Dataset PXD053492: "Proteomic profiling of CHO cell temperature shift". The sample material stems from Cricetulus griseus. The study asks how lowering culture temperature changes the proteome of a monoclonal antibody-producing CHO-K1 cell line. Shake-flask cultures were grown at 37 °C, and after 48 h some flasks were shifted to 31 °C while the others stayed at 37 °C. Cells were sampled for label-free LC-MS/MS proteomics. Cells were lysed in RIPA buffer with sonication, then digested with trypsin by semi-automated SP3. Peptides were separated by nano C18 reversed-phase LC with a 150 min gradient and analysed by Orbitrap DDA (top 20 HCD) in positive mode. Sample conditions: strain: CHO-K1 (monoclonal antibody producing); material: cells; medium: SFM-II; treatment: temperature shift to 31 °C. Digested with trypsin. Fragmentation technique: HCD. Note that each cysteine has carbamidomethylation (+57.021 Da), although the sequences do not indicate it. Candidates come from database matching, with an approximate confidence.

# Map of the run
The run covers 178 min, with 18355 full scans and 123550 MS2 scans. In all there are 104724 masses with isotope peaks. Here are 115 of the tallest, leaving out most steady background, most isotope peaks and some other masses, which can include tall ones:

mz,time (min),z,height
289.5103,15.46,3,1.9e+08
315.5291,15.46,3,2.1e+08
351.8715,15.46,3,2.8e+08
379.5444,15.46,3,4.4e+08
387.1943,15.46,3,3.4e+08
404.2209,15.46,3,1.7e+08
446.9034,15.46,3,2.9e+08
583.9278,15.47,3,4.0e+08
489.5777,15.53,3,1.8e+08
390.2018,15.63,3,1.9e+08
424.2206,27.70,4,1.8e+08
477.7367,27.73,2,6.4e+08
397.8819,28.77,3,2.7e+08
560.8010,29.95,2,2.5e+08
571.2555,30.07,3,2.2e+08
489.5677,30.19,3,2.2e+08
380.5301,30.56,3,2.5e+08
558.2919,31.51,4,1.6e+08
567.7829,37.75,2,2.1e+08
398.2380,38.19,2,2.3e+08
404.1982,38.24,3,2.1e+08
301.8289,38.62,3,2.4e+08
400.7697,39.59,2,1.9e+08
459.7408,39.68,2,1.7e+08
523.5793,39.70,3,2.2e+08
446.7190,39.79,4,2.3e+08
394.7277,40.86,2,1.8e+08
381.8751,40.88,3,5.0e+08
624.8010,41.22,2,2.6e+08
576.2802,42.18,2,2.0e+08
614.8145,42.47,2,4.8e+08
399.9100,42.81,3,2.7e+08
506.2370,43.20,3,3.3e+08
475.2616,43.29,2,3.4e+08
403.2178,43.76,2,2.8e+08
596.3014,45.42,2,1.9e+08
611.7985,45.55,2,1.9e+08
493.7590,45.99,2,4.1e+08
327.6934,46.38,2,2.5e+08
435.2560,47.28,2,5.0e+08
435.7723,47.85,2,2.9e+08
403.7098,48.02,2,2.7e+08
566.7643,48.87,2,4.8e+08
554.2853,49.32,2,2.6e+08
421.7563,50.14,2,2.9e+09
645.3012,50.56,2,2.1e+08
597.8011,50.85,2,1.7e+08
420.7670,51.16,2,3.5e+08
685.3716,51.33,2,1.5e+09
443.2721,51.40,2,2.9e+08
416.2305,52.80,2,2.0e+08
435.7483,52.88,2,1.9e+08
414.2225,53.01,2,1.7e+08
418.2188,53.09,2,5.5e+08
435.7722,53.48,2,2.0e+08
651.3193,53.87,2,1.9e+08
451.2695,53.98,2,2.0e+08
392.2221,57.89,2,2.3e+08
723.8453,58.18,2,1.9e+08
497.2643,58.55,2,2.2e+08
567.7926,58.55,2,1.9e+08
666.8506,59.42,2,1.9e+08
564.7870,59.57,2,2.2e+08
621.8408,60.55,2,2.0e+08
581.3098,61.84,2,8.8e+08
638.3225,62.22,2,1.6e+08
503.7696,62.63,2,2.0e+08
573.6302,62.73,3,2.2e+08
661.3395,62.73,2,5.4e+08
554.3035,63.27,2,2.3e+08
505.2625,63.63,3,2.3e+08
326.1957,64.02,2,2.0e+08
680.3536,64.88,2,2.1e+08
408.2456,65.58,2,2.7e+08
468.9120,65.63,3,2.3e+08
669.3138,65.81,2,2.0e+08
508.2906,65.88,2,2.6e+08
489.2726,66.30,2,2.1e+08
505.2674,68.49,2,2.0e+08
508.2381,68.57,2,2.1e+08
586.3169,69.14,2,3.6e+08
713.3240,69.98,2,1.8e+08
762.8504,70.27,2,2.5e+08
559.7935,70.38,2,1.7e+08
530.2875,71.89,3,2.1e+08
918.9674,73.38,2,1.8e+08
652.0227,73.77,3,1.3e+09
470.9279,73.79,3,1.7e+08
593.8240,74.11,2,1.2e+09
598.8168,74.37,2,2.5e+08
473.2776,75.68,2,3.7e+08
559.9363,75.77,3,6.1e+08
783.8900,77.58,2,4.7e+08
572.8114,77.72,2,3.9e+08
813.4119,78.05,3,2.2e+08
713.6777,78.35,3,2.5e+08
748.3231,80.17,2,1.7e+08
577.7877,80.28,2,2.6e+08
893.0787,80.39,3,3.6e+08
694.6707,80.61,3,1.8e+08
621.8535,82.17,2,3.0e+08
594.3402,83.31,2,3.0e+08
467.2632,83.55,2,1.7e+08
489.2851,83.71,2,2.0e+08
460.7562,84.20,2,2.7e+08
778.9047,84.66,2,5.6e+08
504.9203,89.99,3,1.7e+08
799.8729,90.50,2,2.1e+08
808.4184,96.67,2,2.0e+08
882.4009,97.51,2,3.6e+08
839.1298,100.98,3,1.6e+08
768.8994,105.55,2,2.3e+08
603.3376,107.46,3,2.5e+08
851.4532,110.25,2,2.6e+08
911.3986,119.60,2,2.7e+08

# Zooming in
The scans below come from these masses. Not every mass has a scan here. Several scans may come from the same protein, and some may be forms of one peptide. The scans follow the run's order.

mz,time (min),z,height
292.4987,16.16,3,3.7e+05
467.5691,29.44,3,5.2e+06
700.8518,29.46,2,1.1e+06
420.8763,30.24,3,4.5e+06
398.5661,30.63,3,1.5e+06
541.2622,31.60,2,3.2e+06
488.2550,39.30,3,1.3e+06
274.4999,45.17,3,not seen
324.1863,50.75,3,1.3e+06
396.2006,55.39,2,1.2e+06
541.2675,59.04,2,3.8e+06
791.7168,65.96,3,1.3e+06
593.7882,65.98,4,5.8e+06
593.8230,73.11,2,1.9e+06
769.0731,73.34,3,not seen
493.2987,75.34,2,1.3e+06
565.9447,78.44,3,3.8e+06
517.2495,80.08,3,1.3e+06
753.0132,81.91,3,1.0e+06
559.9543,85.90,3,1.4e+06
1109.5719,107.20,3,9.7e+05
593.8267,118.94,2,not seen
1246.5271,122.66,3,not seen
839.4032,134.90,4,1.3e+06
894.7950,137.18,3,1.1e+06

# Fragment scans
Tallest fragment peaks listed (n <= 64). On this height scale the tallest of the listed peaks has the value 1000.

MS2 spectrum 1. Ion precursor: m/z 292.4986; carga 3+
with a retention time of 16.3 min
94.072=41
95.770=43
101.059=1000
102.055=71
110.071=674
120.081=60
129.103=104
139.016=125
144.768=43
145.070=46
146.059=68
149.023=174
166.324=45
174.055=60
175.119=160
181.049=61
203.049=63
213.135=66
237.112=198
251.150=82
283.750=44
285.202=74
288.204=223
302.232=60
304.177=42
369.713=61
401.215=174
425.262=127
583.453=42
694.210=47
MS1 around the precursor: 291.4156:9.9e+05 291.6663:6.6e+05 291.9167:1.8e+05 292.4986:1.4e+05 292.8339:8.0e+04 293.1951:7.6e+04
Candidate sequences:
1. HLAEHLR [0.98]
Source protein: Coiled-coil domain-containing protein 22 (Ccdc22, A0A061HUX4)
Labelled peaks: 102.06 Imm-E, 110.07 Imm-H, 175.12 y1, 213.14 y3(2+), 251.15 b2, 288.20 y2, 304.18 b3-H2O, 369.71 y6(2+), 425.26 y3

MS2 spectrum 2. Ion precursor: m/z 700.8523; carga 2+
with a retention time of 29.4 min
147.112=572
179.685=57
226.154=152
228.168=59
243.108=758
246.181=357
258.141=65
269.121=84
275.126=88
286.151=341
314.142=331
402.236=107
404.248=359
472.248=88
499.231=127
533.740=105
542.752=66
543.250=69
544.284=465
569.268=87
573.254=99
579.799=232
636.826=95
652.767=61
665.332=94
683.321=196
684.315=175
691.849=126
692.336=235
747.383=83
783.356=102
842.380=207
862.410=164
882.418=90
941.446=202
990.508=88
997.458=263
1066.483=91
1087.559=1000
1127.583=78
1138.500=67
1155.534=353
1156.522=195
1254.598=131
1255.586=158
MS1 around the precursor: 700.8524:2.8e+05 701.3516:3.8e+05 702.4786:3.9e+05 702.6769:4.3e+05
Candidate sequences:
1. AGNAPKDEVDSAVK [0.99]
Source protein: Tryptophan--tRNA ligase, cytoplasmic (Wars1, A0A8C2MNR7)
Labelled peaks: 147.11 y1, 226.15 PK internal, 228.17 y2-H2O, 243.11 b3, 246.18 y2, 286.15 a4, 314.14 b4, 404.25 y4, 499.23 b10(2+), 533.74 b11-H2O(2+), 542.75 b11(2+), 543.25 b11(2+) isotope, 544.28 y10(2+), 569.27 b12-H2O(2+), 579.80 y11(2+), 636.83 y12(2+), 665.33 y13(2+), 684.32 PKDEVD internal, 691.85 p-H2O(2+), 692.34 p-NH3(2+), 747.38 y7, 783.36 b8, 862.41 y8, 882.42 b9, 990.51 y9, 997.46 b10, 1066.48 b11-H2O, 1087.56 y10, 1138.50 b12-NH3, 1155.53 b12, 1254.60 b13

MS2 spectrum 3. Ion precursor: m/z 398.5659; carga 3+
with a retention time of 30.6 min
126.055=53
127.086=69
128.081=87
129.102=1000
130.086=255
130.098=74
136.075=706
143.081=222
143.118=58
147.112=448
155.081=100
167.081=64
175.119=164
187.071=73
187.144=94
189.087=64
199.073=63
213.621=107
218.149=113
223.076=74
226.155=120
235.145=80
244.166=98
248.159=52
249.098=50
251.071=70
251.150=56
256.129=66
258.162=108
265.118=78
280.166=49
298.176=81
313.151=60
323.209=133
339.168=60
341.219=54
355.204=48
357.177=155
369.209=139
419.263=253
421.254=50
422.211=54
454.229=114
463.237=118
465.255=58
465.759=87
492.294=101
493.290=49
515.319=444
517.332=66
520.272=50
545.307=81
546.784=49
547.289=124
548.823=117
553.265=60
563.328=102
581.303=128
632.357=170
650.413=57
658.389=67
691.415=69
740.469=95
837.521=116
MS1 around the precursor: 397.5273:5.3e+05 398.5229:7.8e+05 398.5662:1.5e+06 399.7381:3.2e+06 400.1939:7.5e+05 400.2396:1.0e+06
Candidate sequences:
1. PGTTPPKPSLAK [0.90]
Labelled peaks: 127.09 a2, 129.10 y1-H2O, 130.09 y1-NH3, 147.11 y1, 155.08 b2, 218.15 y2, 256.13 b3, 258.16 y5(2+), 280.17 PSL-H2O internal, 298.18 PSL internal, 323.21 PPK internal, 339.17 b4-H2O, 357.18 b4, 419.26 y8(2+), 454.23 b5, 515.32 y5, 548.82 y11(2+), 740.47 y7, 837.52 y8

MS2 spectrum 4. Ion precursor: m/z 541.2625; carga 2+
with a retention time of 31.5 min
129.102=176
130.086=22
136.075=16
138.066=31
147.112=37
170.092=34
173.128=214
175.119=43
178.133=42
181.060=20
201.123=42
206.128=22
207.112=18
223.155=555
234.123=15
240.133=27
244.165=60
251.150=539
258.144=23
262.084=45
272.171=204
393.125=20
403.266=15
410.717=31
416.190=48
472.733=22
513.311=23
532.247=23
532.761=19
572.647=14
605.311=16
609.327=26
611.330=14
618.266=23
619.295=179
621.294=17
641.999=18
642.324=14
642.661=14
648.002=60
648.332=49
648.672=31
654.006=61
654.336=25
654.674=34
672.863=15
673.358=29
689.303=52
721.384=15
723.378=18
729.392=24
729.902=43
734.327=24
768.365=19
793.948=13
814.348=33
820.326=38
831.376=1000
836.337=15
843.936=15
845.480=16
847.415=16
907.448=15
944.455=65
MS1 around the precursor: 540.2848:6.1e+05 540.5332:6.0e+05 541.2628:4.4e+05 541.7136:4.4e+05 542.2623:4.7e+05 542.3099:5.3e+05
Candidate sequences:
1. HLPDGNICR [0.99]
Source protein: Biphenyl hydrolase like (Bphl, G3IEG5)
Labelled peaks: 175.12 y1, 223.16 a2, 251.15 b2, 416.19 y7(2+), 472.73 y8(2+), 619.30 y5, 734.33 y6, 814.35 y7-NH3, 831.38 y7, 944.46 y8

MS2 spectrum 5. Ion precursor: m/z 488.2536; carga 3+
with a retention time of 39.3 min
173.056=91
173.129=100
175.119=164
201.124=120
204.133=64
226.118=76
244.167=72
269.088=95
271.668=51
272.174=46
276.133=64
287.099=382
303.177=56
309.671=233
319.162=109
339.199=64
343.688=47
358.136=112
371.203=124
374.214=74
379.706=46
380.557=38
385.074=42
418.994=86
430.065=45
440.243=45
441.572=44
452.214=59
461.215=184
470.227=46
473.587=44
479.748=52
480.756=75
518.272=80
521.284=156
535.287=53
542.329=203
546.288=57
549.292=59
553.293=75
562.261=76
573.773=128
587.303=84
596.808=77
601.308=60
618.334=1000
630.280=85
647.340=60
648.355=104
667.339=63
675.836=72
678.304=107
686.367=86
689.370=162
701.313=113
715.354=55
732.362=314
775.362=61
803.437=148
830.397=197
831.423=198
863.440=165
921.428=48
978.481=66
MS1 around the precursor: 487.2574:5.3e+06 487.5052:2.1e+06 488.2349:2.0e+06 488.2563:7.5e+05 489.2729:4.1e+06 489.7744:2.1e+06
Candidate sequences:
1. RVDFCKDPGAIGK [0.90]
Source protein: Caspase-6 (H671_1g1853, A0A061ILV3)
Labelled peaks: 204.13 y2, 271.67 y6(2+), 371.20 b3, 452.21 b7-H2O(2+), 461.22 b7(2+), 518.27 b4, 542.33 y6, 573.77 b10(2+), 678.30 b5, 921.43 b7
Another precursor seems to contribute: DGNAPFAQR (2+), giving 173.06 b2, 175.12 y1, 287.10 b3, 303.18 y2, 358.14 b4, 374.21 y3, 521.28 y4, 618.33 y5, 689.37 y6

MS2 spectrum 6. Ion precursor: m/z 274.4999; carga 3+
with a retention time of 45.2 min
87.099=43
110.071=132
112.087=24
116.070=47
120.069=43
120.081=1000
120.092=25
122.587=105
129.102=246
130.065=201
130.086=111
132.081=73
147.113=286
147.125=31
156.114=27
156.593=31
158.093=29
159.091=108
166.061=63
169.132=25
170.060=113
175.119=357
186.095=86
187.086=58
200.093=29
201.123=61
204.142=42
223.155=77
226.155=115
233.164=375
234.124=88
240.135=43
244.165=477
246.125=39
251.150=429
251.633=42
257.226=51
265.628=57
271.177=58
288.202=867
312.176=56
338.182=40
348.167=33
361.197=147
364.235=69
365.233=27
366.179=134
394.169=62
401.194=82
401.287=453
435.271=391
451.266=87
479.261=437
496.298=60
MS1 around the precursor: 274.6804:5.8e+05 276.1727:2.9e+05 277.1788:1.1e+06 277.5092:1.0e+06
Candidate sequences:
1. LHIDVPK [0.98]
Source protein: Small ribosomal subunit protein uS10m (Mrps10, G3HR54)
Labelled peaks: 110.07 Imm-H, 122.59 y2(2+), 129.10 y1-H2O, 130.09 y1-NH3, 147.11 y1, 223.16 a2, 226.16 y2-H2O, 240.14 b4(2+), 244.17 y2, 251.15 b2, 364.24 b3, 366.18 HID internal, 451.27 a4, 479.26 b4

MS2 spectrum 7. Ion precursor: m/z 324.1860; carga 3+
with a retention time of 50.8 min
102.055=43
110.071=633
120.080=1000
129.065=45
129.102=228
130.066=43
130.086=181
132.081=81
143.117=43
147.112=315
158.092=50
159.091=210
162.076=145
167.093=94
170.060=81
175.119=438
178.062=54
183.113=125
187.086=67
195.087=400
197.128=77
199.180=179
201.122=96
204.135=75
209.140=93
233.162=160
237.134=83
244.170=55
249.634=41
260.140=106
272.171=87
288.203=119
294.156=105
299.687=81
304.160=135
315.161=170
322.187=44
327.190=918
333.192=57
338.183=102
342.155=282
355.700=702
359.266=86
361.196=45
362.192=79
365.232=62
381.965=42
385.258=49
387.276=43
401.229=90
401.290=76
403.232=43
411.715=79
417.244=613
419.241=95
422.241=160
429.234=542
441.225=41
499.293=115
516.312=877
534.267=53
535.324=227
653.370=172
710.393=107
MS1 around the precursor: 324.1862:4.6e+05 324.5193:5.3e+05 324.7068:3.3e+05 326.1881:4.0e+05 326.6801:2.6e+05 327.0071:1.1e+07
Candidate sequences:
1. LFGHVLER [0.99]
Source protein: Junction plakoglobin (I79_011694, G3HLU9)
Labelled peaks: 102.06 Imm-E, 110.07 Imm-H, 120.08 Imm-F, 158.09 y1-NH3, 167.09 GH-CO internal, 175.12 y1, 195.09 GH internal, 209.14 HV-CO internal, 233.16 a2, 237.13 HV internal, 294.16 GHV internal, 304.16 y2, 327.19 y5(2+), 342.16 FGH internal, 355.70 y6(2+), 417.24 y3, 429.23 y7(2+), 441.23 FGHV internal, 516.31 y4, 653.37 y5, 710.39 y6

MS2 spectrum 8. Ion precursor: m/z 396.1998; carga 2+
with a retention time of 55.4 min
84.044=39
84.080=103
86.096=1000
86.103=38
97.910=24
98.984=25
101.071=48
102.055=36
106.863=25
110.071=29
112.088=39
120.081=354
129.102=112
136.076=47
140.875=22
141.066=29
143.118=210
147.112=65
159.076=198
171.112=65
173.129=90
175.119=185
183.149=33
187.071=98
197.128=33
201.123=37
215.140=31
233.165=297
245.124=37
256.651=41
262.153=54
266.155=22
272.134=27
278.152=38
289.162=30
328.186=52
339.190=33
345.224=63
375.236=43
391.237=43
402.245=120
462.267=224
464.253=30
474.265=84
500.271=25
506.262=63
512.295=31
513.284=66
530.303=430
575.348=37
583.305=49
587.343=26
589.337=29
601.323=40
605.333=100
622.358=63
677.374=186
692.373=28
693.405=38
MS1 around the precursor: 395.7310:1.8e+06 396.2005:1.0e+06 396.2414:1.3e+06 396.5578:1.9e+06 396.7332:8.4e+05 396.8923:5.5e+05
Candidate sequences:
1. DAVDLMK [0.80]
Source protein: Biphenyl hydrolase like (Bphl, G3IEG5), if the peptide is right
Labelled peaks: 84.08 Imm-K-NH3, 86.10 Imm-L/I, 129.10 y1-H2O, 147.11 y1, 159.08 a2, 187.07 b2, 245.12 y4-NH3(2+), 278.15 y2, 328.19 VDL internal, 391.24 y3, 506.26 y4, 605.33 y5

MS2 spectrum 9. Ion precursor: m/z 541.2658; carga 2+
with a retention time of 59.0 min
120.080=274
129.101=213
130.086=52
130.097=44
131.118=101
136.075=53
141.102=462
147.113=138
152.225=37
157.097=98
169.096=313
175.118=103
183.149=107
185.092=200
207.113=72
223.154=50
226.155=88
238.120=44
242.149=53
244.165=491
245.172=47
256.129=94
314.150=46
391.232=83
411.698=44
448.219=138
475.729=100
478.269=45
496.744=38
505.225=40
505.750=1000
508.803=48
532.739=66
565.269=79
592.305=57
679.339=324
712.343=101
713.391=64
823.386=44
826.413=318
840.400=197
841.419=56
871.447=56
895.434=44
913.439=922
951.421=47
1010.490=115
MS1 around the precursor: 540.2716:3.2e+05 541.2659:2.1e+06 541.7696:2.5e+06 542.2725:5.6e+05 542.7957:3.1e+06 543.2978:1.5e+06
Candidate sequences:
1. APSFSNSFPK [0.99]
Source protein: Tryptophan--tRNA ligase, cytoplasmic (Wars1, A0A8C2MNR7)
Labelled peaks: 120.08 Imm-F, 129.10 y1-H2O, 130.09 y1-NH3, 141.10 a2, 147.11 y1, 157.10 PS-CO internal, 169.10 b2, 185.09 PS internal, 226.16 y2-H2O, 238.12 b3-H2O, 244.17 y2, 256.13 b3, 391.23 y3, 448.22 y8-H2O(2+), 478.27 y4, 496.74 y9-H2O(2+), 505.75 y9(2+), 592.31 y5, 679.34 y6, 826.41 y7, 895.43 y8-H2O, 913.44 y8, 1010.49 y9

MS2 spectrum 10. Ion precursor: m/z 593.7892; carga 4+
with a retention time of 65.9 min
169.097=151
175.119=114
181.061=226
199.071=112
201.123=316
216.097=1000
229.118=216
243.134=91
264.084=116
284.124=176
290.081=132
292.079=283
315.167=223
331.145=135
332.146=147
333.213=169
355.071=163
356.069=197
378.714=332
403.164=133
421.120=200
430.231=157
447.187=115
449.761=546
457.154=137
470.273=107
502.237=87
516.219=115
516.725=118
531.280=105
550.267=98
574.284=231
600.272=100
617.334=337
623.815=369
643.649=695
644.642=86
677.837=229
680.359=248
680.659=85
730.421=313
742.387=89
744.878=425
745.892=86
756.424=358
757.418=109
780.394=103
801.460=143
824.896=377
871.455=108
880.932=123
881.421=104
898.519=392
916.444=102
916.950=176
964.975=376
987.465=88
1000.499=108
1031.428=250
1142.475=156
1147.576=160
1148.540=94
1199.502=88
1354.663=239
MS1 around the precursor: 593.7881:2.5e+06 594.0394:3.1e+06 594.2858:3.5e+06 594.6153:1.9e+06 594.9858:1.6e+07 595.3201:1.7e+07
Candidate sequences:
1. SQVEPADYKPDEDPALFHSVK [0.99]
Source protein: Phosphatidylinositol transfer protein beta isoform (Pitpnb, A0A8C2LMD0)
Labelled peaks: 199.07 b2-NH3, 216.10 b2, 284.12 PAD internal, 315.17 b3, 333.21 y3, 447.19 PADY internal, 449.76 y8(2+), 457.15 PDED internal, 470.27 y4, 617.33 y5, 643.65 y17(3+), 677.84 y12(2+), 680.66 b18(3+), 730.42 y6, 801.46 y7, 880.93 y15(2+), 898.52 y8, 916.44 y16(2+), 916.95 y16(2+) isotope, 964.98 y17(2+), 1354.66 y12
Another precursor seems to contribute: MCEIVFEDPKTPGEK (3+), giving 292.08 b2, 421.12 b3, 430.23 y4, 531.28 y5, 756.42 y7, 871.46 y8, 1000.50 y9

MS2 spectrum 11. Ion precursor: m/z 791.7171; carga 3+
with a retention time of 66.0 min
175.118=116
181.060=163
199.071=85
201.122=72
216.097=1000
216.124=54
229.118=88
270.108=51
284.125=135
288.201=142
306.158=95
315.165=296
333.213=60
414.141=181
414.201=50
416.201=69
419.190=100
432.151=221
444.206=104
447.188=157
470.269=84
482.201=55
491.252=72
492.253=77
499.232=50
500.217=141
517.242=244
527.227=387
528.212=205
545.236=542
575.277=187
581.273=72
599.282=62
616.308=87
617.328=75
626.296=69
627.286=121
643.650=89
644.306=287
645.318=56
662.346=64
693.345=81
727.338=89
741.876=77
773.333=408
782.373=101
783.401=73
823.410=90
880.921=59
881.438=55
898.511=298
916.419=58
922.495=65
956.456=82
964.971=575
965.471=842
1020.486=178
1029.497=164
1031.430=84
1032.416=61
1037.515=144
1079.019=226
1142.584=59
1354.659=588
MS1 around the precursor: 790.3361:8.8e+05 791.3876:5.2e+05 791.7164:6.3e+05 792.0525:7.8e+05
Candidate sequences:
1. SQVEPADYKPDEDPALFHSVK via the M+1 peak [0.99]
Source protein: Phosphatidylinositol transfer protein beta isoform (Pitpnb, A0A8C2LMD0)
Labelled peaks: 199.07 b2-NH3, 216.10 b2, 284.13 PAD internal, 315.17 b3, 333.21 y3, 444.21 b4, 447.19 PADY internal, 470.27 y4, 575.28 PADYK internal, 727.34 b7, 741.88 y13(2+), 823.41 y14(2+), 880.92 y15(2+), 898.51 y8, 956.46 y17-NH3(2+), 964.97 y17(2+), 965.47 y17(2+) isotope, 1020.49 b18(2+), 1029.50 y18(2+), 1079.02 y19(2+), 1142.58 y10, 1354.66 y12

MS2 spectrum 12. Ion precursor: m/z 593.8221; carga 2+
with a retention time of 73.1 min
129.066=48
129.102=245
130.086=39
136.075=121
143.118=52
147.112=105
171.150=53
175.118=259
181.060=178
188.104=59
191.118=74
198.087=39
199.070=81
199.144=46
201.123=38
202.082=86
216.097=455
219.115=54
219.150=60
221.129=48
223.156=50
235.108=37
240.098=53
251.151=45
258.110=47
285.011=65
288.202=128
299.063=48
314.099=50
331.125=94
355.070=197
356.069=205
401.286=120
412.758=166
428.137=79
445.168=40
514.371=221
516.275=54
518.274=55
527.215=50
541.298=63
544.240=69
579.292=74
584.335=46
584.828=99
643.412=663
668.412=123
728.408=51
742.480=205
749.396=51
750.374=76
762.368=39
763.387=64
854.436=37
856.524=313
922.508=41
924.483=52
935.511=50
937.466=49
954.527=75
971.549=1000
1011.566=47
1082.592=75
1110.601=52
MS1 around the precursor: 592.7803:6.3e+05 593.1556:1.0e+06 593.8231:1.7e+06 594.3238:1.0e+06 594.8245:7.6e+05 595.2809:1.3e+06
Candidate sequences:
1. SQDNVELILR [0.99]
Source protein: ARF GTPase-activating protein GIT2 isoform X11 (Git2, A0A9J7FYN1)
Labelled peaks: 175.12 y1, 188.10 a2, 198.09 b2-H2O, 199.07 b2-NH3, 216.10 b2, 288.20 y2, 314.10 b3-NH3, 331.13 b3, 401.29 y3, 428.14 b4-NH3, 445.17 b4, 514.37 y4, 541.30 y9-H2O(2+), 544.24 b5, 643.41 y5, 742.48 y6, 856.52 y7, 954.53 y8-NH3, 971.55 y8, 1082.59 y9-NH3

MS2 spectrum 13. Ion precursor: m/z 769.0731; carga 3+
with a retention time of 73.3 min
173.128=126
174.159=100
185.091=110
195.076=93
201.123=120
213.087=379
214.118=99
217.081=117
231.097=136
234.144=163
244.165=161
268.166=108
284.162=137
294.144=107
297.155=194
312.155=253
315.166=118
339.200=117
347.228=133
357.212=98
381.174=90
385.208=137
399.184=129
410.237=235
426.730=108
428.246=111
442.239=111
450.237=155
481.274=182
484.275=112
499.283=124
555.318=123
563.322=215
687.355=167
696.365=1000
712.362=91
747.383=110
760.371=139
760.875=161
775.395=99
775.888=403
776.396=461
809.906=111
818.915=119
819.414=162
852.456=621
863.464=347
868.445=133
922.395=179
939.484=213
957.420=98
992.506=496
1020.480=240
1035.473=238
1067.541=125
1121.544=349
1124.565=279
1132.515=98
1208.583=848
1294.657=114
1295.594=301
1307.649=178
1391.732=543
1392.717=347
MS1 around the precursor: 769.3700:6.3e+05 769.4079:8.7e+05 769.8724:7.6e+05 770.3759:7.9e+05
Candidate sequences:
1. AAATLAAVSGTPGLGSQPAELGTHK [0.99]
Source protein: Interferon regulatory factor 2-binding protein 2 isoform X2 (Irf2bp2, A0A9J7FHM3)
Labelled peaks: 214.12 b3, 268.17 PGL internal, 297.16 b4-H2O, 315.17 b4, 357.21 AATL internal, 410.24 b5-H2O, 426.73 y8(2+), 428.25 b5, 442.24 y4, 481.27 b6-H2O, 499.28 b6, 555.32 y5, 687.36 y14-H2O(2+), 696.37 y14(2+), 775.40 y16(2+), 809.91 y17-H2O(2+), 818.92 y17(2+), 819.41 y17(2+) isotope, 852.46 y8, 868.45 y18(2+), 939.48 y20(2+), 1067.54 y10, 1124.57 y11, 1294.66 y13, 1391.73 y14

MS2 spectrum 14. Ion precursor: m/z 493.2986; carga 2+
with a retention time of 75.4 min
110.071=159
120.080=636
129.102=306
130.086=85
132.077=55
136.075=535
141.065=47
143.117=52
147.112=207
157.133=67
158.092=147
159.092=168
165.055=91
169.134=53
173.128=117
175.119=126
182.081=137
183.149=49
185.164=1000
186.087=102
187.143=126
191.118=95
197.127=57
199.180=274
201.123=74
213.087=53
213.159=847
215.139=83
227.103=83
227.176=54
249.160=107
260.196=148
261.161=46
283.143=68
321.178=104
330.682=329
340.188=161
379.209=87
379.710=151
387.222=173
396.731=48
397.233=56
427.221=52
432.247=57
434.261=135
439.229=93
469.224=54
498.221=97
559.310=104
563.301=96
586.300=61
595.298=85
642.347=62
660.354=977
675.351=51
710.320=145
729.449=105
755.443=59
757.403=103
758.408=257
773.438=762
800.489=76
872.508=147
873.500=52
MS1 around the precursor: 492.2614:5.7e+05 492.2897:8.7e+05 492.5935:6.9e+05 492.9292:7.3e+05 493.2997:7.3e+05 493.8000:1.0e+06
Candidate sequences:
1. LVLPELSSK [0.99]
Source protein: Coiled-coil domain-containing protein 22 (Ccdc22, A0A061HUX4)
Labelled peaks: 129.10 y1-H2O, 130.09 y1-NH3, 147.11 y1, 173.13 LS-CO internal, 185.16 a2, 201.12 LS internal, 213.16 b2, 227.10 PE internal, 321.18 y3, 330.68 y6(2+), 340.19 LPE internal, 387.22 y7(2+), 427.22 PELS internal, 434.26 y4, 563.30 y5, 642.35 y6-H2O, 660.35 y6, 773.44 y7, 872.51 y8

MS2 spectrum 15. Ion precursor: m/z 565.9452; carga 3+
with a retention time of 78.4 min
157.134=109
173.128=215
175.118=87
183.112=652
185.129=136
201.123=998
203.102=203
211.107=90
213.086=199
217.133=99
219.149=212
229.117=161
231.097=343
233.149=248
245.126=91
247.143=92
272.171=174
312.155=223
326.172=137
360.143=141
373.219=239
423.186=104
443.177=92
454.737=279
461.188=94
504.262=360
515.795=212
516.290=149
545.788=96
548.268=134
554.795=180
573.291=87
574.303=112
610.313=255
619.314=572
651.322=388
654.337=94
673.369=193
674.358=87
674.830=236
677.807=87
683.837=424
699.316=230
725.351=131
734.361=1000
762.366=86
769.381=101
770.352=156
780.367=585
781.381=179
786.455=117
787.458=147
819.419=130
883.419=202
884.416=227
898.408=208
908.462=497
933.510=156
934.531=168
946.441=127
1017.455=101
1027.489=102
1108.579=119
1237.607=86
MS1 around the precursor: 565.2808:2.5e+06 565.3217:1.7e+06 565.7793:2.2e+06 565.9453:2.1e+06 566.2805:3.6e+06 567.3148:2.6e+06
Candidate sequences:
1. EVTEETVKEFMTPR [0.99]
Source protein: Tryptophan--tRNA ligase, cytoplasmic (Wars1, A0A8C2MNR7)
Labelled peaks: 175.12 y1, 201.12 a2, 203.10 TE-CO internal, 211.11 b2-H2O, 213.09 TE-H2O internal, 229.12 b2, 231.10 TE internal, 272.17 y2, 312.16 b3-H2O, 326.17 y5(2+), 373.22 y3, 454.74 y7(2+), 461.19 TEET internal, 504.26 y4, 545.79 y9-H2O(2+), 554.80 y9(2+), 610.31 y10-H2O(2+), 619.31 y10(2+), 651.32 y5, 674.83 y11-H2O(2+), 683.84 y11(2+), 725.35 y12-H2O(2+), 734.36 y12(2+), 762.37 y6-H2O, 770.35 b7-H2O, 780.37 y6, 908.46 y7, 1027.49 b9-H2O, 1108.58 y9, 1237.61 y10

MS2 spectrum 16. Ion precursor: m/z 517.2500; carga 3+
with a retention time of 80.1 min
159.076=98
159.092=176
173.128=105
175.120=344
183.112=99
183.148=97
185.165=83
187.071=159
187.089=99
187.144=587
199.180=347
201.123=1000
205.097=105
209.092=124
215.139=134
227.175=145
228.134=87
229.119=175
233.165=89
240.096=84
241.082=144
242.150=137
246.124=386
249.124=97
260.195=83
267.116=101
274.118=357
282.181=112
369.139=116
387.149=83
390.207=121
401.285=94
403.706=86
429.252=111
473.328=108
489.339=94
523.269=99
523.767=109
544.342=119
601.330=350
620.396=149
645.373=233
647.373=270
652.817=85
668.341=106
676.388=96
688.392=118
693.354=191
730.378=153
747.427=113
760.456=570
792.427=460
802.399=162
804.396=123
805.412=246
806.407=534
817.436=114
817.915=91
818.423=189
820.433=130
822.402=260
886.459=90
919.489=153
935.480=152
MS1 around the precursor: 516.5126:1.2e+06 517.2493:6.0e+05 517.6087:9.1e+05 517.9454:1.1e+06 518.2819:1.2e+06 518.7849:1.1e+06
Candidate sequences:
1. DLEEQIETEMGKK [0.90]
Source protein: Coiled-coil domain-containing protein 22 (Ccdc22, A0A061HUX4)
Labelled peaks: 201.12 a2, 229.12 b2, 523.27 y9-H2O(2+), 523.77 y9-NH3(2+), 652.82 y11-NH3(2+), 693.35 y6, 804.40 y7-H2O, 822.40 y7, 935.48 y8

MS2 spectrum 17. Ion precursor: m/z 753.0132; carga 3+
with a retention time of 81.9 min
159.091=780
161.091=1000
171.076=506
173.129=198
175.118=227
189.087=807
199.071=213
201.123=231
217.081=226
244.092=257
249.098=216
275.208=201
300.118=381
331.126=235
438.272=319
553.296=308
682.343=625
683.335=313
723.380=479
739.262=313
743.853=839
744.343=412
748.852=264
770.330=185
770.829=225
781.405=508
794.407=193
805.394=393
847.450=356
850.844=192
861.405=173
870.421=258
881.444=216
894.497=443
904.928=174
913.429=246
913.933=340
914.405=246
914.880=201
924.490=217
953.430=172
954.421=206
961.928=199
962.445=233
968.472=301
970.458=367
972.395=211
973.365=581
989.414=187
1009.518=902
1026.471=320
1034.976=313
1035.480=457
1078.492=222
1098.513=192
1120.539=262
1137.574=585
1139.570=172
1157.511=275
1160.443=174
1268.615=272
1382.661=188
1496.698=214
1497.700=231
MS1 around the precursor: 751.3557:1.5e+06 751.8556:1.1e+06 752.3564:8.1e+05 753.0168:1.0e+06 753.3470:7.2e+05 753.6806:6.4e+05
Candidate sequences:
1. TSQNSELNNMQDLVEDYKK via the M+1 peak [0.90]
Source protein: Keratin, type II cytoskeletal 2 epidermal (KRT2, P35908, Homo sapiens) (or a close relative), a common contaminant
Labelled peaks: 161.09 a2, 171.08 b2-H2O, 189.09 b2, 199.07 SE-H2O internal, 217.08 SE internal, 244.09 QD internal, 275.21 y2, 300.12 b3-NH3, 331.13 NSE internal, 438.27 y3, 553.30 y4, 682.34 y5, 748.85 y12(2+), 781.41 y6, 805.39 y13(2+), 861.41 y14-NH3(2+), 894.50 y7, 904.93 y15-NH3(2+), 913.43 y15(2+), 913.93 y15(2+) isotope, 961.93 y16-NH3(2+), 970.46 y16(2+), 1009.52 y8, 1120.54 y9-NH3, 1137.57 y9, 1268.62 y10, 1382.66 y11, 1496.70 y12, 1497.70 y12 isotope

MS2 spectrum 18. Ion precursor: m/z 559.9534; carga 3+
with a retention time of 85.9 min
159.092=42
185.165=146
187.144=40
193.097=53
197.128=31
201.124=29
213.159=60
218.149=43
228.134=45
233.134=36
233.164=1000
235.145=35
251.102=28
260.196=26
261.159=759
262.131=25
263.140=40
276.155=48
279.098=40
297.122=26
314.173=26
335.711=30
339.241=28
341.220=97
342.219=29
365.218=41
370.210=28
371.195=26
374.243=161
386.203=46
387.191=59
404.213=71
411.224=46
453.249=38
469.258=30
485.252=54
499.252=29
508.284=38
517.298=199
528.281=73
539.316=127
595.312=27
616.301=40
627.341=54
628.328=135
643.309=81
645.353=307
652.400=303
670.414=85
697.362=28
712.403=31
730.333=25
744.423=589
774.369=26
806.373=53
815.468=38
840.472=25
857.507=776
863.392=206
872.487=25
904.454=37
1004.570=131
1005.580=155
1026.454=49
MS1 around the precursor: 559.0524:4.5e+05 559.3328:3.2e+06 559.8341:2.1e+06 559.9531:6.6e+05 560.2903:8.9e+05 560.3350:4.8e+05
Candidate sequences:
1. KPLEALYGYDYFAK [0.99]
Source protein: Biphenyl hydrolase like (Bphl, G3IEG5)
Labelled peaks: 201.12 y2-NH3, 218.15 y2, 261.16 b5-H2O(2+), 314.17 LEA internal, 339.24 b3, 365.22 y3, 411.22 PLEA internal, 528.28 y4, 539.32 b5, 643.31 y5, 652.40 b6, 806.37 y6, 815.47 b7, 863.39 y7, 872.49 b8, 1026.45 y8

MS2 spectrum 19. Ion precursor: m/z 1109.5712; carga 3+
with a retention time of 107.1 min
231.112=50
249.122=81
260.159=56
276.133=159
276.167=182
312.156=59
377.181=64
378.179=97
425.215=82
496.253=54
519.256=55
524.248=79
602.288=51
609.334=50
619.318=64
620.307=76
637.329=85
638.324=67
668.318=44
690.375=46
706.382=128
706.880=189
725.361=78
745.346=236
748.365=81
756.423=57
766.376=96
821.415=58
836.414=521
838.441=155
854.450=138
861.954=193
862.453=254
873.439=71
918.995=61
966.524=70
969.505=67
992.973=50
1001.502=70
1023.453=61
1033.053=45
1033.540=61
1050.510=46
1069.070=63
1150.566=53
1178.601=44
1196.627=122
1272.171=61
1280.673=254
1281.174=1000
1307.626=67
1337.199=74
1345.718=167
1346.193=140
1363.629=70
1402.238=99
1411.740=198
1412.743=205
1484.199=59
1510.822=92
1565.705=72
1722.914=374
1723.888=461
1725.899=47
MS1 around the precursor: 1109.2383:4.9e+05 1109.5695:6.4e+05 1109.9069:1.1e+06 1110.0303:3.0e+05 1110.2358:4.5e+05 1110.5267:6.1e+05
Candidate sequences:
1. FTFQLEPQAQATQIPDVPVTLQKPEQDTR via the M+1 peak [0.75]
2. FTFQLEPQAQATQ[+0.9840]IPDVPVTLQKPEQDTR [0.10]
Source protein: Coiled-coil domain-containing protein 22 (Ccdc22, A0A061HUX4)
Labelled peaks (first sequence): 231.11 b2-H2O, 249.12 b2, 276.17 y2, 312.16 PDV internal, 377.18 TFQ internal, 378.18 b3-H2O, 425.22 PQAQ internal, 496.25 a4, 519.26 y4, 524.25 b4, 619.32 b5-H2O, 620.31 b5-NH3, 637.33 b5, 706.38 y12(2+), 706.88 y12(2+) isotope, 745.35 y6, 748.37 b6-H2O, 766.38 b6, 861.95 y15(2+), 862.45 y15(2+) isotope, 873.44 y7, 1001.50 y8, 1033.05 y18(2+), 1272.17 y23-NH3(2+), 1280.67 y23(2+), 1281.17 y23(2+) isotope, 1411.74 y12, 1412.74 y12 isotope, 1510.82 y13, 1722.91 y15

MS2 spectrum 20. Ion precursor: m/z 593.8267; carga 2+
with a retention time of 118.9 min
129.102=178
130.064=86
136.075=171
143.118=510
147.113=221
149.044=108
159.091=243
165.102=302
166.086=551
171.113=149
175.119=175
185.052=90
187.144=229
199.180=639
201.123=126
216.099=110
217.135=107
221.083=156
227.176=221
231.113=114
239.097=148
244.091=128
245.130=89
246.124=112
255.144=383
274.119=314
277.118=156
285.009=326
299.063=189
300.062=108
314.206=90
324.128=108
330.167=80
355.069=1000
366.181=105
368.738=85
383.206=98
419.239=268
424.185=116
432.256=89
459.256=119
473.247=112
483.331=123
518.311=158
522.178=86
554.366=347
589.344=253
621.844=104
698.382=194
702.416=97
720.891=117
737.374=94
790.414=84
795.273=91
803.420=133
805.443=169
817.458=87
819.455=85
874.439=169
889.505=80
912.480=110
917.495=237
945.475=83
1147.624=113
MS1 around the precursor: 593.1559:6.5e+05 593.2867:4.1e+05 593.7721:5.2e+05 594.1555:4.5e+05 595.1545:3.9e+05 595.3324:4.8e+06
Candidate sequences: unidentified

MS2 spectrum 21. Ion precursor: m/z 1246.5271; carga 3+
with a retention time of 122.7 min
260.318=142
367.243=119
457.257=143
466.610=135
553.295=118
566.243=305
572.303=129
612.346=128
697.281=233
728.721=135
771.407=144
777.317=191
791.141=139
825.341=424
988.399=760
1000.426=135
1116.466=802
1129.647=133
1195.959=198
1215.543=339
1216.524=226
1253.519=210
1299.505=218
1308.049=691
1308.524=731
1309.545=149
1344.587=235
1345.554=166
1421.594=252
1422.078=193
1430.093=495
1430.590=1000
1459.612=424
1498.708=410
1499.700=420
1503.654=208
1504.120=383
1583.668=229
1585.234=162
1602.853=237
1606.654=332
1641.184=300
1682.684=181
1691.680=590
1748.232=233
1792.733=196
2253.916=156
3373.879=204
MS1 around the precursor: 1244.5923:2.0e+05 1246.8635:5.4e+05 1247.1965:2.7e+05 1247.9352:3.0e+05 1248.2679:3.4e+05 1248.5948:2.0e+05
Candidate sequences:
1. LEITNCFPFPQ[+0.9840]HTEDDADFDEVQYQMEMMR [0.35]
Source protein: Eukaryotic translation initiation factor 3 subunit H (Eif3h, A0A9J7GKU3), if the peptide is right
Labelled peaks: 457.26 b4, 553.30 b5-H2O, 566.24 y4, 697.28 y5, 825.34 y6, 988.40 y7, 1000.43 b17-NH3(2+), 1116.47 y8, 1215.54 y9, 1253.52 b21-NH3(2+), 1299.51 y21-H2O(2+), 1308.52 y21(2+), 1344.59 y10, 1421.59 y23-H2O(2+), 1422.08 y23-NH3(2+), 1430.59 y23(2+), 1459.61 y11, 1504.12 y24(2+), 1606.65 y12, 1641.18 y26(2+), 1682.68 y27-H2O(2+), 1691.68 y27(2+), 1748.23 y28(2+), 1792.73 y14

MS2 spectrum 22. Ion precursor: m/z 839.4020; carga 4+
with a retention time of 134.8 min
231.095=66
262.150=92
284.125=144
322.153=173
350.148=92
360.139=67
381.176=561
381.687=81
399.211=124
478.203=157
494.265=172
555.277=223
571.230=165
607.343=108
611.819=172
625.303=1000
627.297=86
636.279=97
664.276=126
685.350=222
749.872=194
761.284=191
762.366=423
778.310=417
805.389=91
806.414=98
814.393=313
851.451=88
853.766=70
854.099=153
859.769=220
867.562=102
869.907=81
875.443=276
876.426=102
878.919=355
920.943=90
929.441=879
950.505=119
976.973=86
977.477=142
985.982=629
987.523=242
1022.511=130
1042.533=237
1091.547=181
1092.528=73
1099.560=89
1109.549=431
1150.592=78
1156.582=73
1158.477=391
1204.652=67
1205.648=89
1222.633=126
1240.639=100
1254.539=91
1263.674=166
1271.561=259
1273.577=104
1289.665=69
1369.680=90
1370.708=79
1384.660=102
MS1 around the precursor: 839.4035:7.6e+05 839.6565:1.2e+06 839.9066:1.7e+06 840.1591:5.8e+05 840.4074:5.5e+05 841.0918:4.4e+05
Candidate sequences:
1. WYQADNPPADLLLTEEEFLSFLHPEHSR [0.99]
Source protein: 45 kDa calcium-binding protein (H671_2g6108, A0A061IKQ5)
Labelled peaks: 231.10 TE internal, 262.15 y2, 284.13 PAD internal, 322.15 a2, 350.15 b2, 360.14 TEE internal, 381.18 PPAD internal, 381.69 y6(2+), 399.21 y3, 478.20 b3, 555.28 y9(2+), 607.34 PPADLL internal, 611.82 y10(2+), 625.30 y5, 636.28 a5, 664.28 b5, 685.35 y11(2+), 749.87 y12(2+), 761.28 b6-NH3, 762.37 y6, 778.31 b6, 805.39 y13-H2O(2+), 814.39 y13(2+), 859.77 y22(3+), 869.91 y14-H2O(2+), 875.44 y7, 878.92 y14(2+), 920.94 y15-NH3(2+), 929.44 y15(2+), 976.97 y16-H2O(2+), 977.48 y16-NH3(2+), 985.98 y16(2+), 1022.51 y8, 1042.53 y17(2+), 1091.55 y9-H2O, 1092.53 y9-NH3, 1109.55 y9, 1156.58 y19(2+), 1158.48 b10, 1222.63 y10, 1240.64 y21(2+), 1254.54 b11-NH3, 1271.56 b11, 1369.68 y11, 1384.66 b12

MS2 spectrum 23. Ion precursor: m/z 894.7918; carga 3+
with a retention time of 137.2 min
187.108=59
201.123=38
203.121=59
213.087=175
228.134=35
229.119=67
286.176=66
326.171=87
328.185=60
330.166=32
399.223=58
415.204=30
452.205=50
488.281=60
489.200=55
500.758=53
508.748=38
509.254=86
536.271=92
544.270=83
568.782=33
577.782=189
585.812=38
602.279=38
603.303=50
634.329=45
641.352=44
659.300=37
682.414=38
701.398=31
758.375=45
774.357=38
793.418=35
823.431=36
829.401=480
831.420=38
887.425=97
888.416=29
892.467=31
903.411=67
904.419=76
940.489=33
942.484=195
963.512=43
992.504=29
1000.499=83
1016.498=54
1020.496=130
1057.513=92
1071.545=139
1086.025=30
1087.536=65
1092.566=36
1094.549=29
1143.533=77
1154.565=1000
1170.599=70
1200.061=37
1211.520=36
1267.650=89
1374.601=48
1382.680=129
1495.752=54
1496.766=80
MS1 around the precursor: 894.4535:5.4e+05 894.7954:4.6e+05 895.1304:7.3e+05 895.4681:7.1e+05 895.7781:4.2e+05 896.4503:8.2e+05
Candidate sequences: no peptide assigned
Part of the spectrum fits: M[+15.9949]VEEIGVELAVLDLPDLPEDELAR (3+), giving 488.28 y4, 829.40 y7, 903.41 b8, 942.48 y8, 1016.50 b9, 1057.51 y9, 1087.54 b10, 1154.57 y10, 1267.65 y11, 1382.68 y12

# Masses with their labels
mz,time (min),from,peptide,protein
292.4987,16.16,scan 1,HLAEHLR,Ccdc22
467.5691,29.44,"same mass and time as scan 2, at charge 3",AGNAPKDEVDSAVK,Wars1
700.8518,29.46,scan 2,AGNAPKDEVDSAVK,Wars1
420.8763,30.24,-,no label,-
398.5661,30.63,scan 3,PGTTPPKPSLAK,-
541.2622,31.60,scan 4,HLPDGNICR,Bphl
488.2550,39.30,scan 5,RVDFCKDPGAIGK,Caspase-6 (A0A061ILV3)
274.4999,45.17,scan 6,LHIDVPK,Mrps10
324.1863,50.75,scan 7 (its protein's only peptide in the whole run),LFGHVLER,Junction plakoglobin (G3HLU9) (rests on one peptide)
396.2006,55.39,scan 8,DAVDLMK (uncertain),"Bphl, if the peptide is right"
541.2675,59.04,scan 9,APSFSNSFPK,Wars1
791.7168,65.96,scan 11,SQVEPADYKPDEDPALFHSVK via the M+1 peak,Pitpnb
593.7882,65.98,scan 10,SQVEPADYKPDEDPALFHSVK,Pitpnb
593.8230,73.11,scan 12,SQDNVELILR,Git2
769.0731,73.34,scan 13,AAATLAAVSGTPGLGSQPAELGTHK,Irf2bp2
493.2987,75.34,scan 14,LVLPELSSK,Ccdc22
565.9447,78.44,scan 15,EVTEETVKEFMTPR,Wars1
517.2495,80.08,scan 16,DLEEQIETEMGKK,Ccdc22
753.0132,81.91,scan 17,TSQNSELNNMQDLVEDYKK via the M+1 peak,"KRT2 of Homo sapiens (or a close relative), a contaminant"
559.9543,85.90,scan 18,KPLEALYGYDYFAK,Bphl
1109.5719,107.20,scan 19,FTFQLEPQAQATQIPDVPVTLQKPEQDTR via the M+1 peak (modification uncertain),Ccdc22
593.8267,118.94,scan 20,no label,-
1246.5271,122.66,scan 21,LEITNCFPFPQ[+0.9840]HTEDDADFDEVQYQMEMMR (only a guess),"Eif3h, if the peptide is right"
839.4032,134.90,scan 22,WYQADNPPADLLLTEEEFLSFLHPEHSR,45 kDa calcium-binding protein (A0A061IKQ5)
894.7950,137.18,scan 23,no label,-

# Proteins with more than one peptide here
- Scans 1, 14, 16 and 19: 4 peptides of Coiled-coil domain-containing protein 22 (Ccdc22, A0A061HUX4). These scans cover residues 169-177, 251-257, 299-327 and 586-598 of its 627 residues.
- Scans 2, 9 and 15: 3 peptides of Tryptophan--tRNA ligase, cytoplasmic (Wars1, A0A8C2MNR7). These scans cover residues 32-45, 290-299 and 455-468 of its 481 residues.
- Scans 4 and 18: 2 peptides of Biphenyl hydrolase like (Bphl, G3IEG5). These scans cover residues 191-204 and 218-226 of its 291 residues. Scan 8 may belong here too.